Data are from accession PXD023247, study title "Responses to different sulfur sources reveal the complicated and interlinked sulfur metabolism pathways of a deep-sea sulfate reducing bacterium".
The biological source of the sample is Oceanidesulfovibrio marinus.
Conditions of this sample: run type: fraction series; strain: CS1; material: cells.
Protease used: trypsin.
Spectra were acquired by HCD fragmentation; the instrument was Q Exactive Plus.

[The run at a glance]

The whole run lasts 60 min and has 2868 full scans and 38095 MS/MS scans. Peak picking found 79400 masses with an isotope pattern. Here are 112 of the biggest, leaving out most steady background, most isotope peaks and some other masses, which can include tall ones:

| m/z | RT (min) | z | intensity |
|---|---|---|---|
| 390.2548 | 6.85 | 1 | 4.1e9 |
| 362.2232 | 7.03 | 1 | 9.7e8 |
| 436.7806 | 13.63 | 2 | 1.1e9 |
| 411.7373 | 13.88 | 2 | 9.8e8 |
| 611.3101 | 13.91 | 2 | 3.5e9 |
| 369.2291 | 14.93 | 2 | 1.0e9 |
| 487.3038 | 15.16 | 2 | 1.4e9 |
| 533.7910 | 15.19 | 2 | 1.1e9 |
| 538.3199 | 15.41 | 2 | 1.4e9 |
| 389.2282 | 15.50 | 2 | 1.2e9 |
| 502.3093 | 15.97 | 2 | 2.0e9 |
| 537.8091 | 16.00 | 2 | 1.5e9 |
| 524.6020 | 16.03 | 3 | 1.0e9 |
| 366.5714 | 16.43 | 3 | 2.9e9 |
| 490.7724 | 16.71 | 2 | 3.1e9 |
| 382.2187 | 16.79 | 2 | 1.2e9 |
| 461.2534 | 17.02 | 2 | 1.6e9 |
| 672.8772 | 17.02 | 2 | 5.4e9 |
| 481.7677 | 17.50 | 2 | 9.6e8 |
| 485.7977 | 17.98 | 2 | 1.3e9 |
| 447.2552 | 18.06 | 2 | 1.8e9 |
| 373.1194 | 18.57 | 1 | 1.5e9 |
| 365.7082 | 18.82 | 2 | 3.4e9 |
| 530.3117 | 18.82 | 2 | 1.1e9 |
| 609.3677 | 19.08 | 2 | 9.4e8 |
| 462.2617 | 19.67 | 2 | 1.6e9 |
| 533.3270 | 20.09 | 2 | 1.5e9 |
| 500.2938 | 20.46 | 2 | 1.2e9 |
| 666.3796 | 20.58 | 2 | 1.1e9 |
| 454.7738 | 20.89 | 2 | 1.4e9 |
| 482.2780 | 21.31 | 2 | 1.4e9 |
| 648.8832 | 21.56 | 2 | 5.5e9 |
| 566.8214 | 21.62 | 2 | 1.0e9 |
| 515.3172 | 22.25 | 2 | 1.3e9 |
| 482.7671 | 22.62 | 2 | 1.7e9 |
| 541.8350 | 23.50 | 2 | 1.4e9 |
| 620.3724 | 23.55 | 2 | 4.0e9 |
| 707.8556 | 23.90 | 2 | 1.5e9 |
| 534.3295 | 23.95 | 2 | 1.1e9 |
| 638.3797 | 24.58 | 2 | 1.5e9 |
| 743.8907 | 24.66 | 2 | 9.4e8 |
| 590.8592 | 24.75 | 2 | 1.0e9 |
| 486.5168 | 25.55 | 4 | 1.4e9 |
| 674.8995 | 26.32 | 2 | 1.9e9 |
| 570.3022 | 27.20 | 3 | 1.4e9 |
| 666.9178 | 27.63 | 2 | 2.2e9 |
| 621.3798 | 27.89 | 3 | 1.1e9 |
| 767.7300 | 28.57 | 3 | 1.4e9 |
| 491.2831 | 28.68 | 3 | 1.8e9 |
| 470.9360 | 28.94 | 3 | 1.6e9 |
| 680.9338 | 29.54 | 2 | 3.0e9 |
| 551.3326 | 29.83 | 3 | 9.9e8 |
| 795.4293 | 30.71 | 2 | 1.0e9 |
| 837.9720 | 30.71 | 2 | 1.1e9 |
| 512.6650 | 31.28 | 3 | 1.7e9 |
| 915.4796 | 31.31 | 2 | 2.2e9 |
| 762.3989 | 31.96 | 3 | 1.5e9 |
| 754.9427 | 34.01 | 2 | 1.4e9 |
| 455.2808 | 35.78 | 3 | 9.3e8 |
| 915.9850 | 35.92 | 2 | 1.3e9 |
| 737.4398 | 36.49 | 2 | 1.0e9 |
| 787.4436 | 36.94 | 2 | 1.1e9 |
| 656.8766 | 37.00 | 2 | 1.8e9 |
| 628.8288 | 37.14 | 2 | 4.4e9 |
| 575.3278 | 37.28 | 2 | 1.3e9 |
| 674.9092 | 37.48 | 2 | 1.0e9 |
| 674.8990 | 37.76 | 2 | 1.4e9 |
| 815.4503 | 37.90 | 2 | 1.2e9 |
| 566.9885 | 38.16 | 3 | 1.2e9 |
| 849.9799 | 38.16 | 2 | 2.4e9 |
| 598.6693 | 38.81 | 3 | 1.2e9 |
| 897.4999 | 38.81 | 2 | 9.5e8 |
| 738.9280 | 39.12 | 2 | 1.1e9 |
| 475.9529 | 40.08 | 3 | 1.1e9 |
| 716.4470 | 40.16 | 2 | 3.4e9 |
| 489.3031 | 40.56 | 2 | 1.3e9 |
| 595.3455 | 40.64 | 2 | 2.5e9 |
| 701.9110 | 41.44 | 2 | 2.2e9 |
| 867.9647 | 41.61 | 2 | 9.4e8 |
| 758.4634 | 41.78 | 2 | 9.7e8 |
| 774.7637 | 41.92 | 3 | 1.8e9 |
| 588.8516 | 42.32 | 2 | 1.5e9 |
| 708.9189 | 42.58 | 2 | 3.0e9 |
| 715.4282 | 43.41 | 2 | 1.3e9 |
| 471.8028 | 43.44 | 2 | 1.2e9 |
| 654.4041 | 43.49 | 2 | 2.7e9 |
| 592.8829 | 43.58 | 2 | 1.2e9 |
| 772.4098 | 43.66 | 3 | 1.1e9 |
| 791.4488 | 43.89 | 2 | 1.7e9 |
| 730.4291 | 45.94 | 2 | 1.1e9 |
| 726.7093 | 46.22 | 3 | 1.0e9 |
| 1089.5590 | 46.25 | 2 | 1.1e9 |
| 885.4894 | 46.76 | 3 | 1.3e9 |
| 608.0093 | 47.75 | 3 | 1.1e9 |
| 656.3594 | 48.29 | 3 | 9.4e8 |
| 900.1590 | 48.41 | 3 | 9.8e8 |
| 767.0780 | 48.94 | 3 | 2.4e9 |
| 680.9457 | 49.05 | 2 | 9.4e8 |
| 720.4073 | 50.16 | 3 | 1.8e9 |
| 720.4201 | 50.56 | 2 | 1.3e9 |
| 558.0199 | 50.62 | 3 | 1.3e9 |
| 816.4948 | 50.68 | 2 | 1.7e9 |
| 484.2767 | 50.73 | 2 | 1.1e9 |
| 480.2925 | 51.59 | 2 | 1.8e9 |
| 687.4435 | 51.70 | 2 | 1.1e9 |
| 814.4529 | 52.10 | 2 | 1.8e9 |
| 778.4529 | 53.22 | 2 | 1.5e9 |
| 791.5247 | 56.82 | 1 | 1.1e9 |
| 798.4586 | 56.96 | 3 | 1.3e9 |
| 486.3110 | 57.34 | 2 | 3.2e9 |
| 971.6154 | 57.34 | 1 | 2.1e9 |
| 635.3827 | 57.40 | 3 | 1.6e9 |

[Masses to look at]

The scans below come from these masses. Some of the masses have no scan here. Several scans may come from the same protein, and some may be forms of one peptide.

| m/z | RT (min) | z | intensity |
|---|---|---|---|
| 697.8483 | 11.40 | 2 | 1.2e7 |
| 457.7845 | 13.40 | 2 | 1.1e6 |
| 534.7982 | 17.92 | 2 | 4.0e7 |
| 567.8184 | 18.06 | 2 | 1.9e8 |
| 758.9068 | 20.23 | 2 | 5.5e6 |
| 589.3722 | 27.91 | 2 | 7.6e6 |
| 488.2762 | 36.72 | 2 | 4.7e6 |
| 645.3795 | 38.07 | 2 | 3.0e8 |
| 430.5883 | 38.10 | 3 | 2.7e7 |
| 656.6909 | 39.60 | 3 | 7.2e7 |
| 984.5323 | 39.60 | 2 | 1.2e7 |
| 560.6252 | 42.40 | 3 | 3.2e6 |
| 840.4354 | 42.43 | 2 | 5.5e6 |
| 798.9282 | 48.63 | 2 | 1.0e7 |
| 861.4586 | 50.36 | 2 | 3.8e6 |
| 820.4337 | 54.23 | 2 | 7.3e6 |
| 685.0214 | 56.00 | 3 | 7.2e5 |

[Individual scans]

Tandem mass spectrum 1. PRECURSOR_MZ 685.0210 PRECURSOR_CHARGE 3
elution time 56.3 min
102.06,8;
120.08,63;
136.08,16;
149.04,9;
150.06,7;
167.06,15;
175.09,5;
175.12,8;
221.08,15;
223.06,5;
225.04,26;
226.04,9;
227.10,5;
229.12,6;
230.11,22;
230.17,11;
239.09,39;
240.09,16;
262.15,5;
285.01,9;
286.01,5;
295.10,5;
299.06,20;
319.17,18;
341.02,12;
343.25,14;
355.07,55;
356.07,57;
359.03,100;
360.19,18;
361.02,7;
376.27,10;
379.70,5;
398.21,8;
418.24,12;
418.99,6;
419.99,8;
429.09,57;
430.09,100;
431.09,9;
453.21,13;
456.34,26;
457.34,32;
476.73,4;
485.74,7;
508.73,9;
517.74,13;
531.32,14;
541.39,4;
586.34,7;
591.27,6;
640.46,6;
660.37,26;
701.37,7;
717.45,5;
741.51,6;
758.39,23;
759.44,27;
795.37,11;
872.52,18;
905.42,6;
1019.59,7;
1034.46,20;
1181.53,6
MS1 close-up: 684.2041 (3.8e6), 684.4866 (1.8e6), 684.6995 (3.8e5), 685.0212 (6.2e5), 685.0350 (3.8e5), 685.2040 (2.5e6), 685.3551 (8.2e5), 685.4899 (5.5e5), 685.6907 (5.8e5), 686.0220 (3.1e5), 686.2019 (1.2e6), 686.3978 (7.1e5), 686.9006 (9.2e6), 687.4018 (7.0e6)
Fragment matches:
175.12 y1
262.15 y2
319.17 y3
418.24 y4
531.32 y5
660.37 y6
759.44 y7
872.52 y8
1019.59 y9
586.34 b4
701.37 b5
758.39 b6
905.42 b7
1034.46 b8
1181.53 b9
102.06 imm E
120.08 imm F
230.17 intact tag
Peptide call: (tmt)-ALGDDGM(ox)EFLVELVGSR - 98%
Source protein: VOC domain-containing protein (E8L03_17185, A0ABX6NIS8)

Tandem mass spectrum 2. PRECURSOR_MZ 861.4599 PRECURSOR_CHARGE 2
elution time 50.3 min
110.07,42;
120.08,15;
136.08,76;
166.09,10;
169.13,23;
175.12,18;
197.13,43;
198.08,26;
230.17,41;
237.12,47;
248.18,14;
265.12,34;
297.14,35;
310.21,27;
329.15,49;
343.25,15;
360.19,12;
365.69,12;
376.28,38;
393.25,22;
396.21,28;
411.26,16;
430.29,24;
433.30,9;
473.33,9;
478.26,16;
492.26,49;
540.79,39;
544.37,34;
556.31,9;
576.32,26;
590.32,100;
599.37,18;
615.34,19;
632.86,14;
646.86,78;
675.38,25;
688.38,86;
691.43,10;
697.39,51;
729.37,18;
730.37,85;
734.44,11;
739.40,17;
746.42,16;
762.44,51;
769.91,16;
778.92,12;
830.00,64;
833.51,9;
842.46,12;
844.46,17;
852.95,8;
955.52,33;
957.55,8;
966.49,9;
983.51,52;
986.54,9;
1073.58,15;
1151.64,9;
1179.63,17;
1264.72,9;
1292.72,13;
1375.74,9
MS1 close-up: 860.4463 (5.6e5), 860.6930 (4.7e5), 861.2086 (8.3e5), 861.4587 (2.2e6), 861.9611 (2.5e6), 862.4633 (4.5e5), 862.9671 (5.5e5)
Fragment matches:
166.09 y1
329.15 y2
739.40 y6
615.34 b3
730.37 b4
983.51 b7
492.26 b7(2+)
540.79 b8(2+)
1179.63 b9
590.32 b9(2+)
1292.72 b10
646.86 b10(2+)
697.39 b11(2+)
778.92 b12(2+)
966.49 b7-NH3
1375.74 b11-H2O
688.38 b11-H2O(2+)
769.91 b12-H2O(2+)
955.52 a7
1151.64 a9
1264.72 a10
852.95 precursor-NH3(2+)
169.13 internal PV-CO
197.13 internal PV
237.12 internal TY-CO
265.12 internal TY
310.21 internal PVL
393.25 internal PVPV
411.26 internal PVLT
120.08 imm F
136.08 imm Y
230.17 intact tag
Peptide call: (tmt)-RNDDGPVPVLTYF - 99%
Source protein: M1 family metallopeptidase (E8L03_09470, A0ABX6NEV9)

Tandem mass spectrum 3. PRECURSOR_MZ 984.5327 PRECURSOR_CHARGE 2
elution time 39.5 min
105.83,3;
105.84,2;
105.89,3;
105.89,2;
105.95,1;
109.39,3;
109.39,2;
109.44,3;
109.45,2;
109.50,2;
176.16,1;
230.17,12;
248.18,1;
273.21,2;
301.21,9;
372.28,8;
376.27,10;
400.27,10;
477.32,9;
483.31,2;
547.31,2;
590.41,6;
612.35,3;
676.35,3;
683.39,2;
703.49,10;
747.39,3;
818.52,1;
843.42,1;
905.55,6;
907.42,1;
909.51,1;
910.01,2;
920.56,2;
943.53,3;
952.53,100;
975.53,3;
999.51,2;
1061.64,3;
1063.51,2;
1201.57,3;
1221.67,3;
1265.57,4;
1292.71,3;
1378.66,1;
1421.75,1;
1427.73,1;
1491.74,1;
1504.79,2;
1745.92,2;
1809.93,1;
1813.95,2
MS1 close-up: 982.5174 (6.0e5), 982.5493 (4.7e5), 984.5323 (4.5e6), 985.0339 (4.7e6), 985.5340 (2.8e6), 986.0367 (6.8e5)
Fragment matches:
376.27 y1
477.32 y2
590.41 y3
703.49 y4
818.52 y5
905.55 y6
1061.64 y8
1221.67 y9
1292.71 y10
1421.75 y11
301.21 b1
400.27 b2
547.31 b3
676.35 b4
747.39 b5
907.42 b6
1063.51 b8
1265.57 b10
1378.66 b11
1491.74 b12
1504.79 y12-CH4SO
483.31 b3-CH4SO
612.35 b4-CH4SO
683.39 b5-CH4SO
843.42 b6-CH4SO
999.51 b8-CH4SO
1201.57 b10-CH4SO
1427.73 b12-CH4SO
273.21 a1
372.28 a2
952.53 precursor-CH4SO(2+)
975.53 precursor-H2O(2+)
230.17 intact tag
Peptide call: (tmt)-AVM(ox)EAC(cam)GVSDILTK(tmt) - 99%
Source protein: Small ribosomal subunit protein uS5 (rpsE, A0A6P1ZFA3)

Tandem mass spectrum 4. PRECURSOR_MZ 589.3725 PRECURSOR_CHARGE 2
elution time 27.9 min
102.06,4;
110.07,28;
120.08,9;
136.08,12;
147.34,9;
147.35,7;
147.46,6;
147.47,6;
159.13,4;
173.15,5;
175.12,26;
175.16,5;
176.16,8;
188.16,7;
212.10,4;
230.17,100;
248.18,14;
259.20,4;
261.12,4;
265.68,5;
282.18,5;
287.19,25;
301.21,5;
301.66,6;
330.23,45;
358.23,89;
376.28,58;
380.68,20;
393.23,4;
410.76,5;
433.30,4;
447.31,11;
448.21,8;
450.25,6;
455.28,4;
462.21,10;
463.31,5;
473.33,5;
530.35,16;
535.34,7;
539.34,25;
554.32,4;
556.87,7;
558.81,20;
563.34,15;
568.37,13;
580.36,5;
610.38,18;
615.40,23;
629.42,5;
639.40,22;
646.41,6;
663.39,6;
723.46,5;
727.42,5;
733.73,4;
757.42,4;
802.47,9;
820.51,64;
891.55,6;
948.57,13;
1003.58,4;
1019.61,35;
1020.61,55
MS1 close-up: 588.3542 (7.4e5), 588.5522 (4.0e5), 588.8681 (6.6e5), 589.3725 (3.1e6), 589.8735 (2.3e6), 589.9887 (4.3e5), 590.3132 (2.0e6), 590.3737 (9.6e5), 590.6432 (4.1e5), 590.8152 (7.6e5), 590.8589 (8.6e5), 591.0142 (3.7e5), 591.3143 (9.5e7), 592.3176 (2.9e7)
Fragment matches:
376.28 y1
539.34 y2
610.38 y3
723.46 y4
820.51 y5
410.76 y5(2+)
891.55 y6
287.19 b1
358.23 b2
455.28 b3
568.37 b4
639.40 b5
802.47 b6
259.20 a1
330.23 a2
580.36 precursor-H2O(2+)
282.18 internal APL
136.08 imm Y
230.17 intact tag
Peptide call: (tmt)-GAPLAYK(tmt) - 99%
Source protein: Adenine phosphoribosyltransferase (apt, A0A6P1ZHR8)

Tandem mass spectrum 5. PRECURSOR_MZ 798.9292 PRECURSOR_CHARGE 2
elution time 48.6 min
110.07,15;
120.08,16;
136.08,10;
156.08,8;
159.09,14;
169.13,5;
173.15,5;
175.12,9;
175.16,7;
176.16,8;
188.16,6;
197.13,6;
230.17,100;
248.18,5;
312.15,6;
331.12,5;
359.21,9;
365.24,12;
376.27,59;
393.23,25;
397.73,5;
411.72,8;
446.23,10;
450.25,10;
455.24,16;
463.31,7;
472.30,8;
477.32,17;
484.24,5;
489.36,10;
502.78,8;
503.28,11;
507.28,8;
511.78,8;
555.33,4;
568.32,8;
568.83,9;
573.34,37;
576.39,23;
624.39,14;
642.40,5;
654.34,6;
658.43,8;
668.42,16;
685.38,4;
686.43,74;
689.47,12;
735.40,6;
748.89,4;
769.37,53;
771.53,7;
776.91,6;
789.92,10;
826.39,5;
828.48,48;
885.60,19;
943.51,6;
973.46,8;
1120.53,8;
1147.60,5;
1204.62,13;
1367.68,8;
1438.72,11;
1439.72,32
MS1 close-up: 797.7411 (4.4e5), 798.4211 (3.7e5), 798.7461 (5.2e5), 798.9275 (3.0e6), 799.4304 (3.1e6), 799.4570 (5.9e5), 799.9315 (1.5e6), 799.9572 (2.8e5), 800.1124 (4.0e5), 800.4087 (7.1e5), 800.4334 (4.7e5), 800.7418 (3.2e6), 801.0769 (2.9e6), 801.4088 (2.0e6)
Fragment matches:
376.27 y1
477.32 y2
624.39 y3
828.48 y5
943.51 y6
1147.60 y8
1204.62 y9
393.23 b1
450.25 b2
507.28 b3
654.34 b4
769.37 b5
826.39 b6
973.46 b7
1120.53 b8
365.24 a1
789.92 precursor-H2O(2+)
120.08 imm F
136.08 imm Y
230.17 intact tag
Peptide call: (tmt)-YGGFDGFFTK(tmt) - 99%
Source protein: VOC domain-containing protein (E8L03_17185, A0ABX6NIS8)

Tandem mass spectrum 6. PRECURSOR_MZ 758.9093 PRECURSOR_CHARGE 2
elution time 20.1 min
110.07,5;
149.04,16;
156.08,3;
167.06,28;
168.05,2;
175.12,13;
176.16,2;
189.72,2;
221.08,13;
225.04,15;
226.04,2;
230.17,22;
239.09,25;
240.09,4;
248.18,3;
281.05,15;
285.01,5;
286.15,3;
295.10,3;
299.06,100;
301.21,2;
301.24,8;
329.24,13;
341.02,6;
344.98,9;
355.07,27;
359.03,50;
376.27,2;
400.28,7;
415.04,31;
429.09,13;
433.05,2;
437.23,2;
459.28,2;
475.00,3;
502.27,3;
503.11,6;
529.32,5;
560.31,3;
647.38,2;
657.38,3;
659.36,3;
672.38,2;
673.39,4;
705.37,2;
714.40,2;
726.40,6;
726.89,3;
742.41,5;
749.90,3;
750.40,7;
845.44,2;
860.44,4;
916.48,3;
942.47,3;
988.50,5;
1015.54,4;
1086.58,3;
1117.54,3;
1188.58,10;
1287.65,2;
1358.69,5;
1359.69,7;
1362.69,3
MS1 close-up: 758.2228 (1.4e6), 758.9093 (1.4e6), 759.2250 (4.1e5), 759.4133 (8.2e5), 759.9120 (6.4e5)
Fragment matches:
175.12 y1
502.27 y4
672.38 y6
860.44 y8
988.50 y9
1117.54 y10
1188.58 y11
329.24 b1
400.28 b2
529.32 b3
657.38 b4
714.40 b5
845.44 b6
916.48 b7
1015.54 b8
1086.58 b9
286.15 y2-NH3
301.24 a1
749.90 precursor-H2O(2+)
750.40 precursor-NH3(2+)
230.17 intact tag
Peptide call: (tmt)-VAEQGMAVAQQR - 99%
Source protein: Disulfide bond formation protein DsbA (E8L03_08500, A0ABX6NGT6)

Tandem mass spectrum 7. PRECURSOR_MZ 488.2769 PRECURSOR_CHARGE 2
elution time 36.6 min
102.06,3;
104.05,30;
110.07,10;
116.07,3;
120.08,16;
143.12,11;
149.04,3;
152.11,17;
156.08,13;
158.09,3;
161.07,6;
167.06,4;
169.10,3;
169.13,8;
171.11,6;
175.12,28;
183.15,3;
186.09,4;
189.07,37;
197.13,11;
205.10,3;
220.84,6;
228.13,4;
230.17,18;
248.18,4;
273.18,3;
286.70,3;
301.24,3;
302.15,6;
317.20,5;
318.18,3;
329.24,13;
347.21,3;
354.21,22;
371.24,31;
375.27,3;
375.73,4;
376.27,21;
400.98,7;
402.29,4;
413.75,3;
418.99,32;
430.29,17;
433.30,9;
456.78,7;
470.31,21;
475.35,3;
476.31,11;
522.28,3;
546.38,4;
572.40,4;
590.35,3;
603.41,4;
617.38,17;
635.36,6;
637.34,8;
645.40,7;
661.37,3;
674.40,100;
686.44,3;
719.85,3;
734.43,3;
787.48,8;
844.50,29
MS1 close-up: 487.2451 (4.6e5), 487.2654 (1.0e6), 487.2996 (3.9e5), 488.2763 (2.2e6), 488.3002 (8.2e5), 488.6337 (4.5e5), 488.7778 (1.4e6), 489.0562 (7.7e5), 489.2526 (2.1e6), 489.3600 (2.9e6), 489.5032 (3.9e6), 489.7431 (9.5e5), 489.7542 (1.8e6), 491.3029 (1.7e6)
Fragment matches:
175.12 y1
371.24 y3
470.31 y4
617.38 y5
674.40 y6
787.48 y7
844.50 y8
189.07 b2
302.15 b3
158.09 y1-NH3
354.21 y3-NH3
161.07 a2
143.12 internal GI-CO
169.13 internal VP-CO
171.11 internal GI
197.13 internal VP
205.10 internal GF
228.13 internal GIG
318.18 internal IGF
104.05 imm M
120.08 imm F
Peptide call: MGIGFVPVR - 99%
Source protein: Adenine phosphoribosyltransferase (apt, A0A6P1ZHR8)

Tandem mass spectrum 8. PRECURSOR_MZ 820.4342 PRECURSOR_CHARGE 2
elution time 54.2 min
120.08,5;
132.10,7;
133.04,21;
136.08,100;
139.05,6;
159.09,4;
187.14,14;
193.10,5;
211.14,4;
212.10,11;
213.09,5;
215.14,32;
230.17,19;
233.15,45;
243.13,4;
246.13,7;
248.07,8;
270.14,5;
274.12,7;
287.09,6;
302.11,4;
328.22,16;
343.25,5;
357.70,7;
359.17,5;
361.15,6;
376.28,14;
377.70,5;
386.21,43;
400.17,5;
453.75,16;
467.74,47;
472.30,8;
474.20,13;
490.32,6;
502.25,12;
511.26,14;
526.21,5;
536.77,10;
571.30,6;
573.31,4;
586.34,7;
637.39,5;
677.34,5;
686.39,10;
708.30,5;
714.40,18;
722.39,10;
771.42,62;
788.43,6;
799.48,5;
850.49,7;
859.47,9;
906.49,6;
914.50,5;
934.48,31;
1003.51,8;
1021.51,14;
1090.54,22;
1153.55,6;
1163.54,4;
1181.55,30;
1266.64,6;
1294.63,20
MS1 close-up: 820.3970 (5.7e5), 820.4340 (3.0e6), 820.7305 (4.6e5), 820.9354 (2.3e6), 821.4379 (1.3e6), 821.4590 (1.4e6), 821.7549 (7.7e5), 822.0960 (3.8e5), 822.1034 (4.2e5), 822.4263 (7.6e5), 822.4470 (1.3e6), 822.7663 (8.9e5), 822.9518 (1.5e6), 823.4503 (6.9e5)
Fragment matches:
132.10 y1
233.15 y2
343.25 b1
472.30 b2
586.34 b3
714.40 b4
771.42 b5
934.48 b6
1021.51 b7
1181.55 b8
1294.63 b9
215.14 y2-H2O
328.22 y3-H2O
1003.51 b7-H2O
1163.54 b8-H2O
906.49 a6
1153.55 a8
1266.64 a9
246.13 internal C(cam)L-CO
248.07 internal SC(cam)
274.12 internal C(cam)L
361.15 internal SC(cam)L
133.04 imm C(cam)
136.08 imm Y
230.17 intact tag
Peptide call: (tmt)-LENQGYSC(cam)LLTL - 99%
Source protein: Adenine phosphoribosyltransferase (apt, A0A6P1ZHR8)

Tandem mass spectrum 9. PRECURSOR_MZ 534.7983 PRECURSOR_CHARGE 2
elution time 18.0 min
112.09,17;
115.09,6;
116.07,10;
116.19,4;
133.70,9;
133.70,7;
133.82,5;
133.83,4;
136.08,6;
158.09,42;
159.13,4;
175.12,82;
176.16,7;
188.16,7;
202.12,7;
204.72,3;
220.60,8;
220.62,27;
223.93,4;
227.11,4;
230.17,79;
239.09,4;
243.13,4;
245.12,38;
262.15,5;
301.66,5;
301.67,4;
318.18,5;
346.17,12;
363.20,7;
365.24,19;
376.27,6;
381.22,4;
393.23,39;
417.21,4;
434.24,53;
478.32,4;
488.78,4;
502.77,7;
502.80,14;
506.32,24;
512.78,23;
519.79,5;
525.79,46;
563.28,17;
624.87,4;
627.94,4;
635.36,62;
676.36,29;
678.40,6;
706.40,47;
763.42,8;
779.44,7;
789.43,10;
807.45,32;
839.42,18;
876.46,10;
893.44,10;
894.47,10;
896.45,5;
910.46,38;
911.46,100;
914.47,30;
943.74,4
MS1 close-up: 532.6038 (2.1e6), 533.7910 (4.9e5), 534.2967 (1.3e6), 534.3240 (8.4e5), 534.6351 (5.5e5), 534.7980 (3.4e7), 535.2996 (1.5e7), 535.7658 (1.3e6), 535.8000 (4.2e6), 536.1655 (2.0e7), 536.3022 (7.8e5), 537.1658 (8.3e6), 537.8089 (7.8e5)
Fragment matches:
175.12 y1
262.15 y2
363.20 y3
434.24 y4
563.28 y5
676.36 y6
393.23 b1
506.32 b2
635.36 b3
706.40 b4
807.45 b5
894.47 b6
158.09 y1-NH3
245.12 y2-NH3
346.17 y3-NH3
417.21 y4-NH3
789.43 b5-H2O
876.46 b6-H2O
365.24 a1
478.32 a2
678.40 a4
525.79 precursor-H2O(2+)
243.13 internal LE
112.09 imm R-NH3
136.08 imm Y
230.17 intact tag
Peptide call: (tmt)-YLEATSR - 99%
Source protein: M1 family metallopeptidase (E8L03_09470, A0ABX6NEV9)

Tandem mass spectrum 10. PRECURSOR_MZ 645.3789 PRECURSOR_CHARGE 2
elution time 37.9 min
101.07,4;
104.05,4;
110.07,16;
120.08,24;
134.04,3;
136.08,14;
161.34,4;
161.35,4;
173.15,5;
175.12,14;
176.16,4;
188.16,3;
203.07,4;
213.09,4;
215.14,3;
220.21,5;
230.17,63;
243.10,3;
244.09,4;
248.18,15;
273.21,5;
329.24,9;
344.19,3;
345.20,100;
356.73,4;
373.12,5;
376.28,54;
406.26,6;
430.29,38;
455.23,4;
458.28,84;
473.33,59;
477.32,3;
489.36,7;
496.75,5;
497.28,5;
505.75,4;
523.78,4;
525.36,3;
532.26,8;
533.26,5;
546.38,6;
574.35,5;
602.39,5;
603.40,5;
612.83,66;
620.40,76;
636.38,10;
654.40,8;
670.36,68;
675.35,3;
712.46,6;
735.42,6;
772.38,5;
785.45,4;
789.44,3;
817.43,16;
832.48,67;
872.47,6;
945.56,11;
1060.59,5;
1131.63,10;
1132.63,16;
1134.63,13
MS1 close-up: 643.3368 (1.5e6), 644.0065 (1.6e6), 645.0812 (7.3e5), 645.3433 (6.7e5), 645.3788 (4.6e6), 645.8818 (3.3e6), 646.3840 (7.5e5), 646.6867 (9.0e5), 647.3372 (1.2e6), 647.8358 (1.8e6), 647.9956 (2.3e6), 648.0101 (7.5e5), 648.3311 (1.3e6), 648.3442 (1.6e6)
Fragment matches:
376.28 y1
473.33 y2
620.40 y3
735.42 y4
832.48 y5
945.56 y6
345.20 b1
458.28 b2
670.36 b4
817.43 b5
602.39 y3-H2O
430.29 a2
789.44 a5
636.38 precursor-H2O(2+)
213.09 internal PD
120.08 imm F
230.17 intact tag
Peptide call: (tmt)-DIPDFPK(tmt) - 99%
Source protein: Adenine phosphoribosyltransferase (apt, A0A6P1ZHR8)

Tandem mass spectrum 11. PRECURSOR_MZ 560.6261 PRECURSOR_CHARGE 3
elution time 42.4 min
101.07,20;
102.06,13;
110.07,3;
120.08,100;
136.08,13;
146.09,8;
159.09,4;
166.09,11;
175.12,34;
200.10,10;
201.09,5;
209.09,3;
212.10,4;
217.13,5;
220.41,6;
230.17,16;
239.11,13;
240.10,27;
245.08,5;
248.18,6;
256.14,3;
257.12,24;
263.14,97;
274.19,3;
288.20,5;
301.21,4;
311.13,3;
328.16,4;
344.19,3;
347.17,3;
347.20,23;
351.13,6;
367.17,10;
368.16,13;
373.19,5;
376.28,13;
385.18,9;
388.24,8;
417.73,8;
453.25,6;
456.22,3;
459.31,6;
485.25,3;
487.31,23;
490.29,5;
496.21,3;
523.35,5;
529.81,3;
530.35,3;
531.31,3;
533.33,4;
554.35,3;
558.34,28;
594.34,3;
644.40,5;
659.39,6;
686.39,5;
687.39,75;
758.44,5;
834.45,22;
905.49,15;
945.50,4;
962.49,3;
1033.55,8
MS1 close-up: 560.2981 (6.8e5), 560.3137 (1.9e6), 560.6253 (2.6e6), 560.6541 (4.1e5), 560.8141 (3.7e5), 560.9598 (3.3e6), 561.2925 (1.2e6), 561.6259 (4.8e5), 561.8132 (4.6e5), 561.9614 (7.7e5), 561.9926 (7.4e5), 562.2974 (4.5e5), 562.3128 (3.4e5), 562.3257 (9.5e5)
Fragment matches:
166.09 y1
263.14 y2
301.21 b1
388.24 b2
487.31 b3
558.34 b4
687.39 b5
834.45 b6
905.49 b7
1033.55 b8
373.19 y3-H2O
459.31 a3
530.35 a4
659.39 a5
200.10 internal AQ
201.09 internal AE
257.12 internal QQ
328.16 internal AQQ
347.17 internal FAQ
385.18 internal QQQ
456.22 internal AQQQ
101.07 imm Q
102.06 imm E
120.08 imm F
230.17 intact tag
Peptide call: (tmt)-ASVAEFAQQQQPF - 99%
Source protein: DUF1045 domain-containing protein (E8L03_02950, A0ABX6NCH8)

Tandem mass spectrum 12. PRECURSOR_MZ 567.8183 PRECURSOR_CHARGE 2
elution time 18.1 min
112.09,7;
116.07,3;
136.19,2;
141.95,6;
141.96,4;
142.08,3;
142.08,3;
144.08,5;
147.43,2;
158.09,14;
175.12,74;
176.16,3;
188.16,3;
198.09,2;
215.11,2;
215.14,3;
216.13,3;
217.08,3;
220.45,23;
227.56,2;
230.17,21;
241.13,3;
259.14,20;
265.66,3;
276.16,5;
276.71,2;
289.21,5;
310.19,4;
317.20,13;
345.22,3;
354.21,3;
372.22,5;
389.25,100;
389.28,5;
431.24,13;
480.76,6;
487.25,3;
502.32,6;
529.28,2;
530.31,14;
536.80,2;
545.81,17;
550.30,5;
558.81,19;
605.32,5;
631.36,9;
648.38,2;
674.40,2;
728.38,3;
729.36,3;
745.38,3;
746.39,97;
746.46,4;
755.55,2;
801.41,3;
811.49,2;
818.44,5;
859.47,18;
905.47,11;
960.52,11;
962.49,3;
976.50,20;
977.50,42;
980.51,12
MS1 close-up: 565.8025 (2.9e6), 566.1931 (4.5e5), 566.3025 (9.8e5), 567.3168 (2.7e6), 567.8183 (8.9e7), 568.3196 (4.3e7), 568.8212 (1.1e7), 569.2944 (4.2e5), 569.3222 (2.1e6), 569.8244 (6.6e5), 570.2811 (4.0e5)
Fragment matches:
175.12 y1
276.16 y2
389.25 y3
605.32 y5
818.44 y7
317.20 b1
431.24 b2
530.31 b3
631.36 b4
746.39 b5
859.47 b6
960.52 b7
158.09 y1-NH3
259.14 y2-NH3
372.22 y3-NH3
487.25 y4-NH3
801.41 y7-NH3
728.38 b5-H2O
729.36 b5-NH3
289.21 a1
502.32 a3
558.81 precursor-H2O(2+)
215.14 internal LT
217.08 internal TD
112.09 imm R-NH3
230.17 intact tag
Peptide call: (tmt)-SNVTDLTR - 99%
Source protein: VOC domain-containing protein (E8L03_17185, A0ABX6NIS8)

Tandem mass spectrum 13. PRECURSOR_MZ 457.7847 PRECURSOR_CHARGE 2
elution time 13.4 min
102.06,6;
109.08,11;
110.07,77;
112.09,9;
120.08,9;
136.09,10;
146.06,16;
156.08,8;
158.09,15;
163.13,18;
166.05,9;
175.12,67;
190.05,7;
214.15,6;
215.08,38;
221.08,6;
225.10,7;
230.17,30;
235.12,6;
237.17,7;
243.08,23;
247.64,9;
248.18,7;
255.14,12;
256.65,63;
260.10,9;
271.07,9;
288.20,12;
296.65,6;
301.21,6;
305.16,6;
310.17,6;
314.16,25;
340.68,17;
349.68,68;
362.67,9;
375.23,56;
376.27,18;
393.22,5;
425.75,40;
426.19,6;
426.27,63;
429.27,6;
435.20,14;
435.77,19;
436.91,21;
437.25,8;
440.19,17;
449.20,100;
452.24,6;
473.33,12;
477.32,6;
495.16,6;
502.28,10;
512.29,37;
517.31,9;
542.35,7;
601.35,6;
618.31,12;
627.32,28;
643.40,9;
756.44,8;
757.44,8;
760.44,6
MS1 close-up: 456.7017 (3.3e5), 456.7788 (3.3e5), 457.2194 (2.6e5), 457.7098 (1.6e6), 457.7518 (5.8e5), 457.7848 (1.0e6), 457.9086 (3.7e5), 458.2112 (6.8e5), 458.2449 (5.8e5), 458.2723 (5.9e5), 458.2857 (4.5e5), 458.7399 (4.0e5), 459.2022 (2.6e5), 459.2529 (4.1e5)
Fragment matches:
175.12 y1
301.21 b1
429.27 b3
542.35 b4
643.40 b5
158.09 y1-NH3
255.14 y2-NH3
112.09 imm R-NH3
230.17 intact tag
Peptide call: (tmt)-AAGLTPR - 90%
Source protein: DUF1045 domain-containing protein (E8L03_02950, A0ABX6NCH8)

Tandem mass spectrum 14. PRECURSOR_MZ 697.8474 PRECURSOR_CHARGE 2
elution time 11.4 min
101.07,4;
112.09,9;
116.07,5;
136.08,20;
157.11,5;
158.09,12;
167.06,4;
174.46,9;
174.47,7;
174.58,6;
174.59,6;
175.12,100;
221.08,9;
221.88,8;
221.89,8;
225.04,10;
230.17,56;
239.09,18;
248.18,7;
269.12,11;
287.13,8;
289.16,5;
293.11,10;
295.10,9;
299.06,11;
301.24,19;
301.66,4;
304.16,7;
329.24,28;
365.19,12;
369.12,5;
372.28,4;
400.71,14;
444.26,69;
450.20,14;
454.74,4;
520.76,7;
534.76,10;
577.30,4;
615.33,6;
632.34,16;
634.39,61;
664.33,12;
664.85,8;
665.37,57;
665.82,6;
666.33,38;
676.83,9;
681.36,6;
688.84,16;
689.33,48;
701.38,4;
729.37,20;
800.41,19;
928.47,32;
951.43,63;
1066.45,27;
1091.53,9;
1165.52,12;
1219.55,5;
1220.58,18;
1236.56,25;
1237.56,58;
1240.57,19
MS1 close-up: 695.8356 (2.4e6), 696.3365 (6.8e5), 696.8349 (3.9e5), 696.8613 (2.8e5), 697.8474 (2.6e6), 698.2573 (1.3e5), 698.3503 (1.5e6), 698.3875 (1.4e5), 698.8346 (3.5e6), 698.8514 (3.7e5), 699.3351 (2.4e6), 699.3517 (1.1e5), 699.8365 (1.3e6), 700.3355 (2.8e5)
Fragment matches:
175.12 y1
304.16 y2
951.43 y8
1066.45 y9
329.24 b1
444.26 b2
615.33 b4
729.37 b5
800.41 b6
928.47 b7
1091.53 b8
1220.58 b9
157.11 y1-H2O
158.09 y1-NH3
287.13 y2-NH3
450.20 y3-NH3
301.24 a1
701.38 a5
688.84 precursor-H2O(2+)
689.33 precursor-NH3(2+)
293.11 internal YE
101.07 imm Q
112.09 imm R-NH3
136.08 imm Y
230.17 intact tag
Peptide call: (tmt)-VDGNNAQYER - 99%
Source protein: M1 family metallopeptidase (E8L03_09470, A0ABX6NEV9)

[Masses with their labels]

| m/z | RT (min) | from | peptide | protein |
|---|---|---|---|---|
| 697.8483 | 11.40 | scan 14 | (tmt)-VDGNNAQYER | M1 family metallopeptidase (A0ABX6NEV9) |
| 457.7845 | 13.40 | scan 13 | (tmt)-AAGLTPR | DUF1045 domain-containing protein (A0ABX6NCH8) |
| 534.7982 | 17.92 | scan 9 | (tmt)-YLEATSR | M1 family metallopeptidase (A0ABX6NEV9) |
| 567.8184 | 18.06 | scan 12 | (tmt)-SNVTDLTR | VOC domain-containing protein (A0ABX6NIS8) |
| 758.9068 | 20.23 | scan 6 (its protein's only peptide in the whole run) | (tmt)-VAEQGMAVAQQR | Disulfide bond formation protein DsbA (A0ABX6NGT6) (rests on one peptide) |
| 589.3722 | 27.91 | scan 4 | (tmt)-GAPLAYK(tmt) | apt |
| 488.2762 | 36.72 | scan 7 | MGIGFVPVR | apt |
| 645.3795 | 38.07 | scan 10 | (tmt)-DIPDFPK(tmt) | apt |
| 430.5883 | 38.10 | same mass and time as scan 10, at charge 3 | (tmt)-DIPDFPK(tmt) | apt |
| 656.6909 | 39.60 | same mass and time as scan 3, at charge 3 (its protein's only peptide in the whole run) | (tmt)-AVM(ox)EAC(cam)GVSDILTK(tmt) | rpsE (rests on one peptide) |
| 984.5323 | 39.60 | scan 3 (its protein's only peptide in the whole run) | (tmt)-AVM(ox)EAC(cam)GVSDILTK(tmt) | rpsE (rests on one peptide) |
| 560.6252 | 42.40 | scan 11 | (tmt)-ASVAEFAQQQQPF | DUF1045 domain-containing protein (A0ABX6NCH8) |
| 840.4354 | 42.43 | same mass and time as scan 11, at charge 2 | (tmt)-ASVAEFAQQQQPF | DUF1045 domain-containing protein (A0ABX6NCH8) |
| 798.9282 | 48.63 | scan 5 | (tmt)-YGGFDGFFTK(tmt) | VOC domain-containing protein (A0ABX6NIS8) |
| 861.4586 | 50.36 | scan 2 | (tmt)-RNDDGPVPVLTYF | M1 family metallopeptidase (A0ABX6NEV9) |
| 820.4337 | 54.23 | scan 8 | (tmt)-LENQGYSC(cam)LLTL | apt |
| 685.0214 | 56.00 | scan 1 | (tmt)-ALGDDGM(ox)EFLVELVGSR | VOC domain-containing protein (A0ABX6NIS8) |

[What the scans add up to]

- Scans 1, 5 and 12: 3 peptides of VOC domain-containing protein (E8L03_17185, A0ABX6NIS8). These scans cover residues 296-312 and 337-354 of its 359 residues.
- Scans 2, 9 and 14: 3 peptides of M1 family metallopeptidase (E8L03_09470, A0ABX6NEV9). These scans cover residues 84-93, 215-227 and 238-244 of its 715 residues.
- Scans 4, 7, 8 and 10: 4 peptides of Adenine phosphoribosyltransferase (apt, A0A6P1ZHR8). These scans cover residues 9-15, 63-78 and 159-170 of its 170 residues.
- Scans 11 and 13: 2 peptides of DUF1045 domain-containing protein (E8L03_02950, A0ABX6NCH8). These scans cover residues 81-93 and 145-151 of its 231 residues.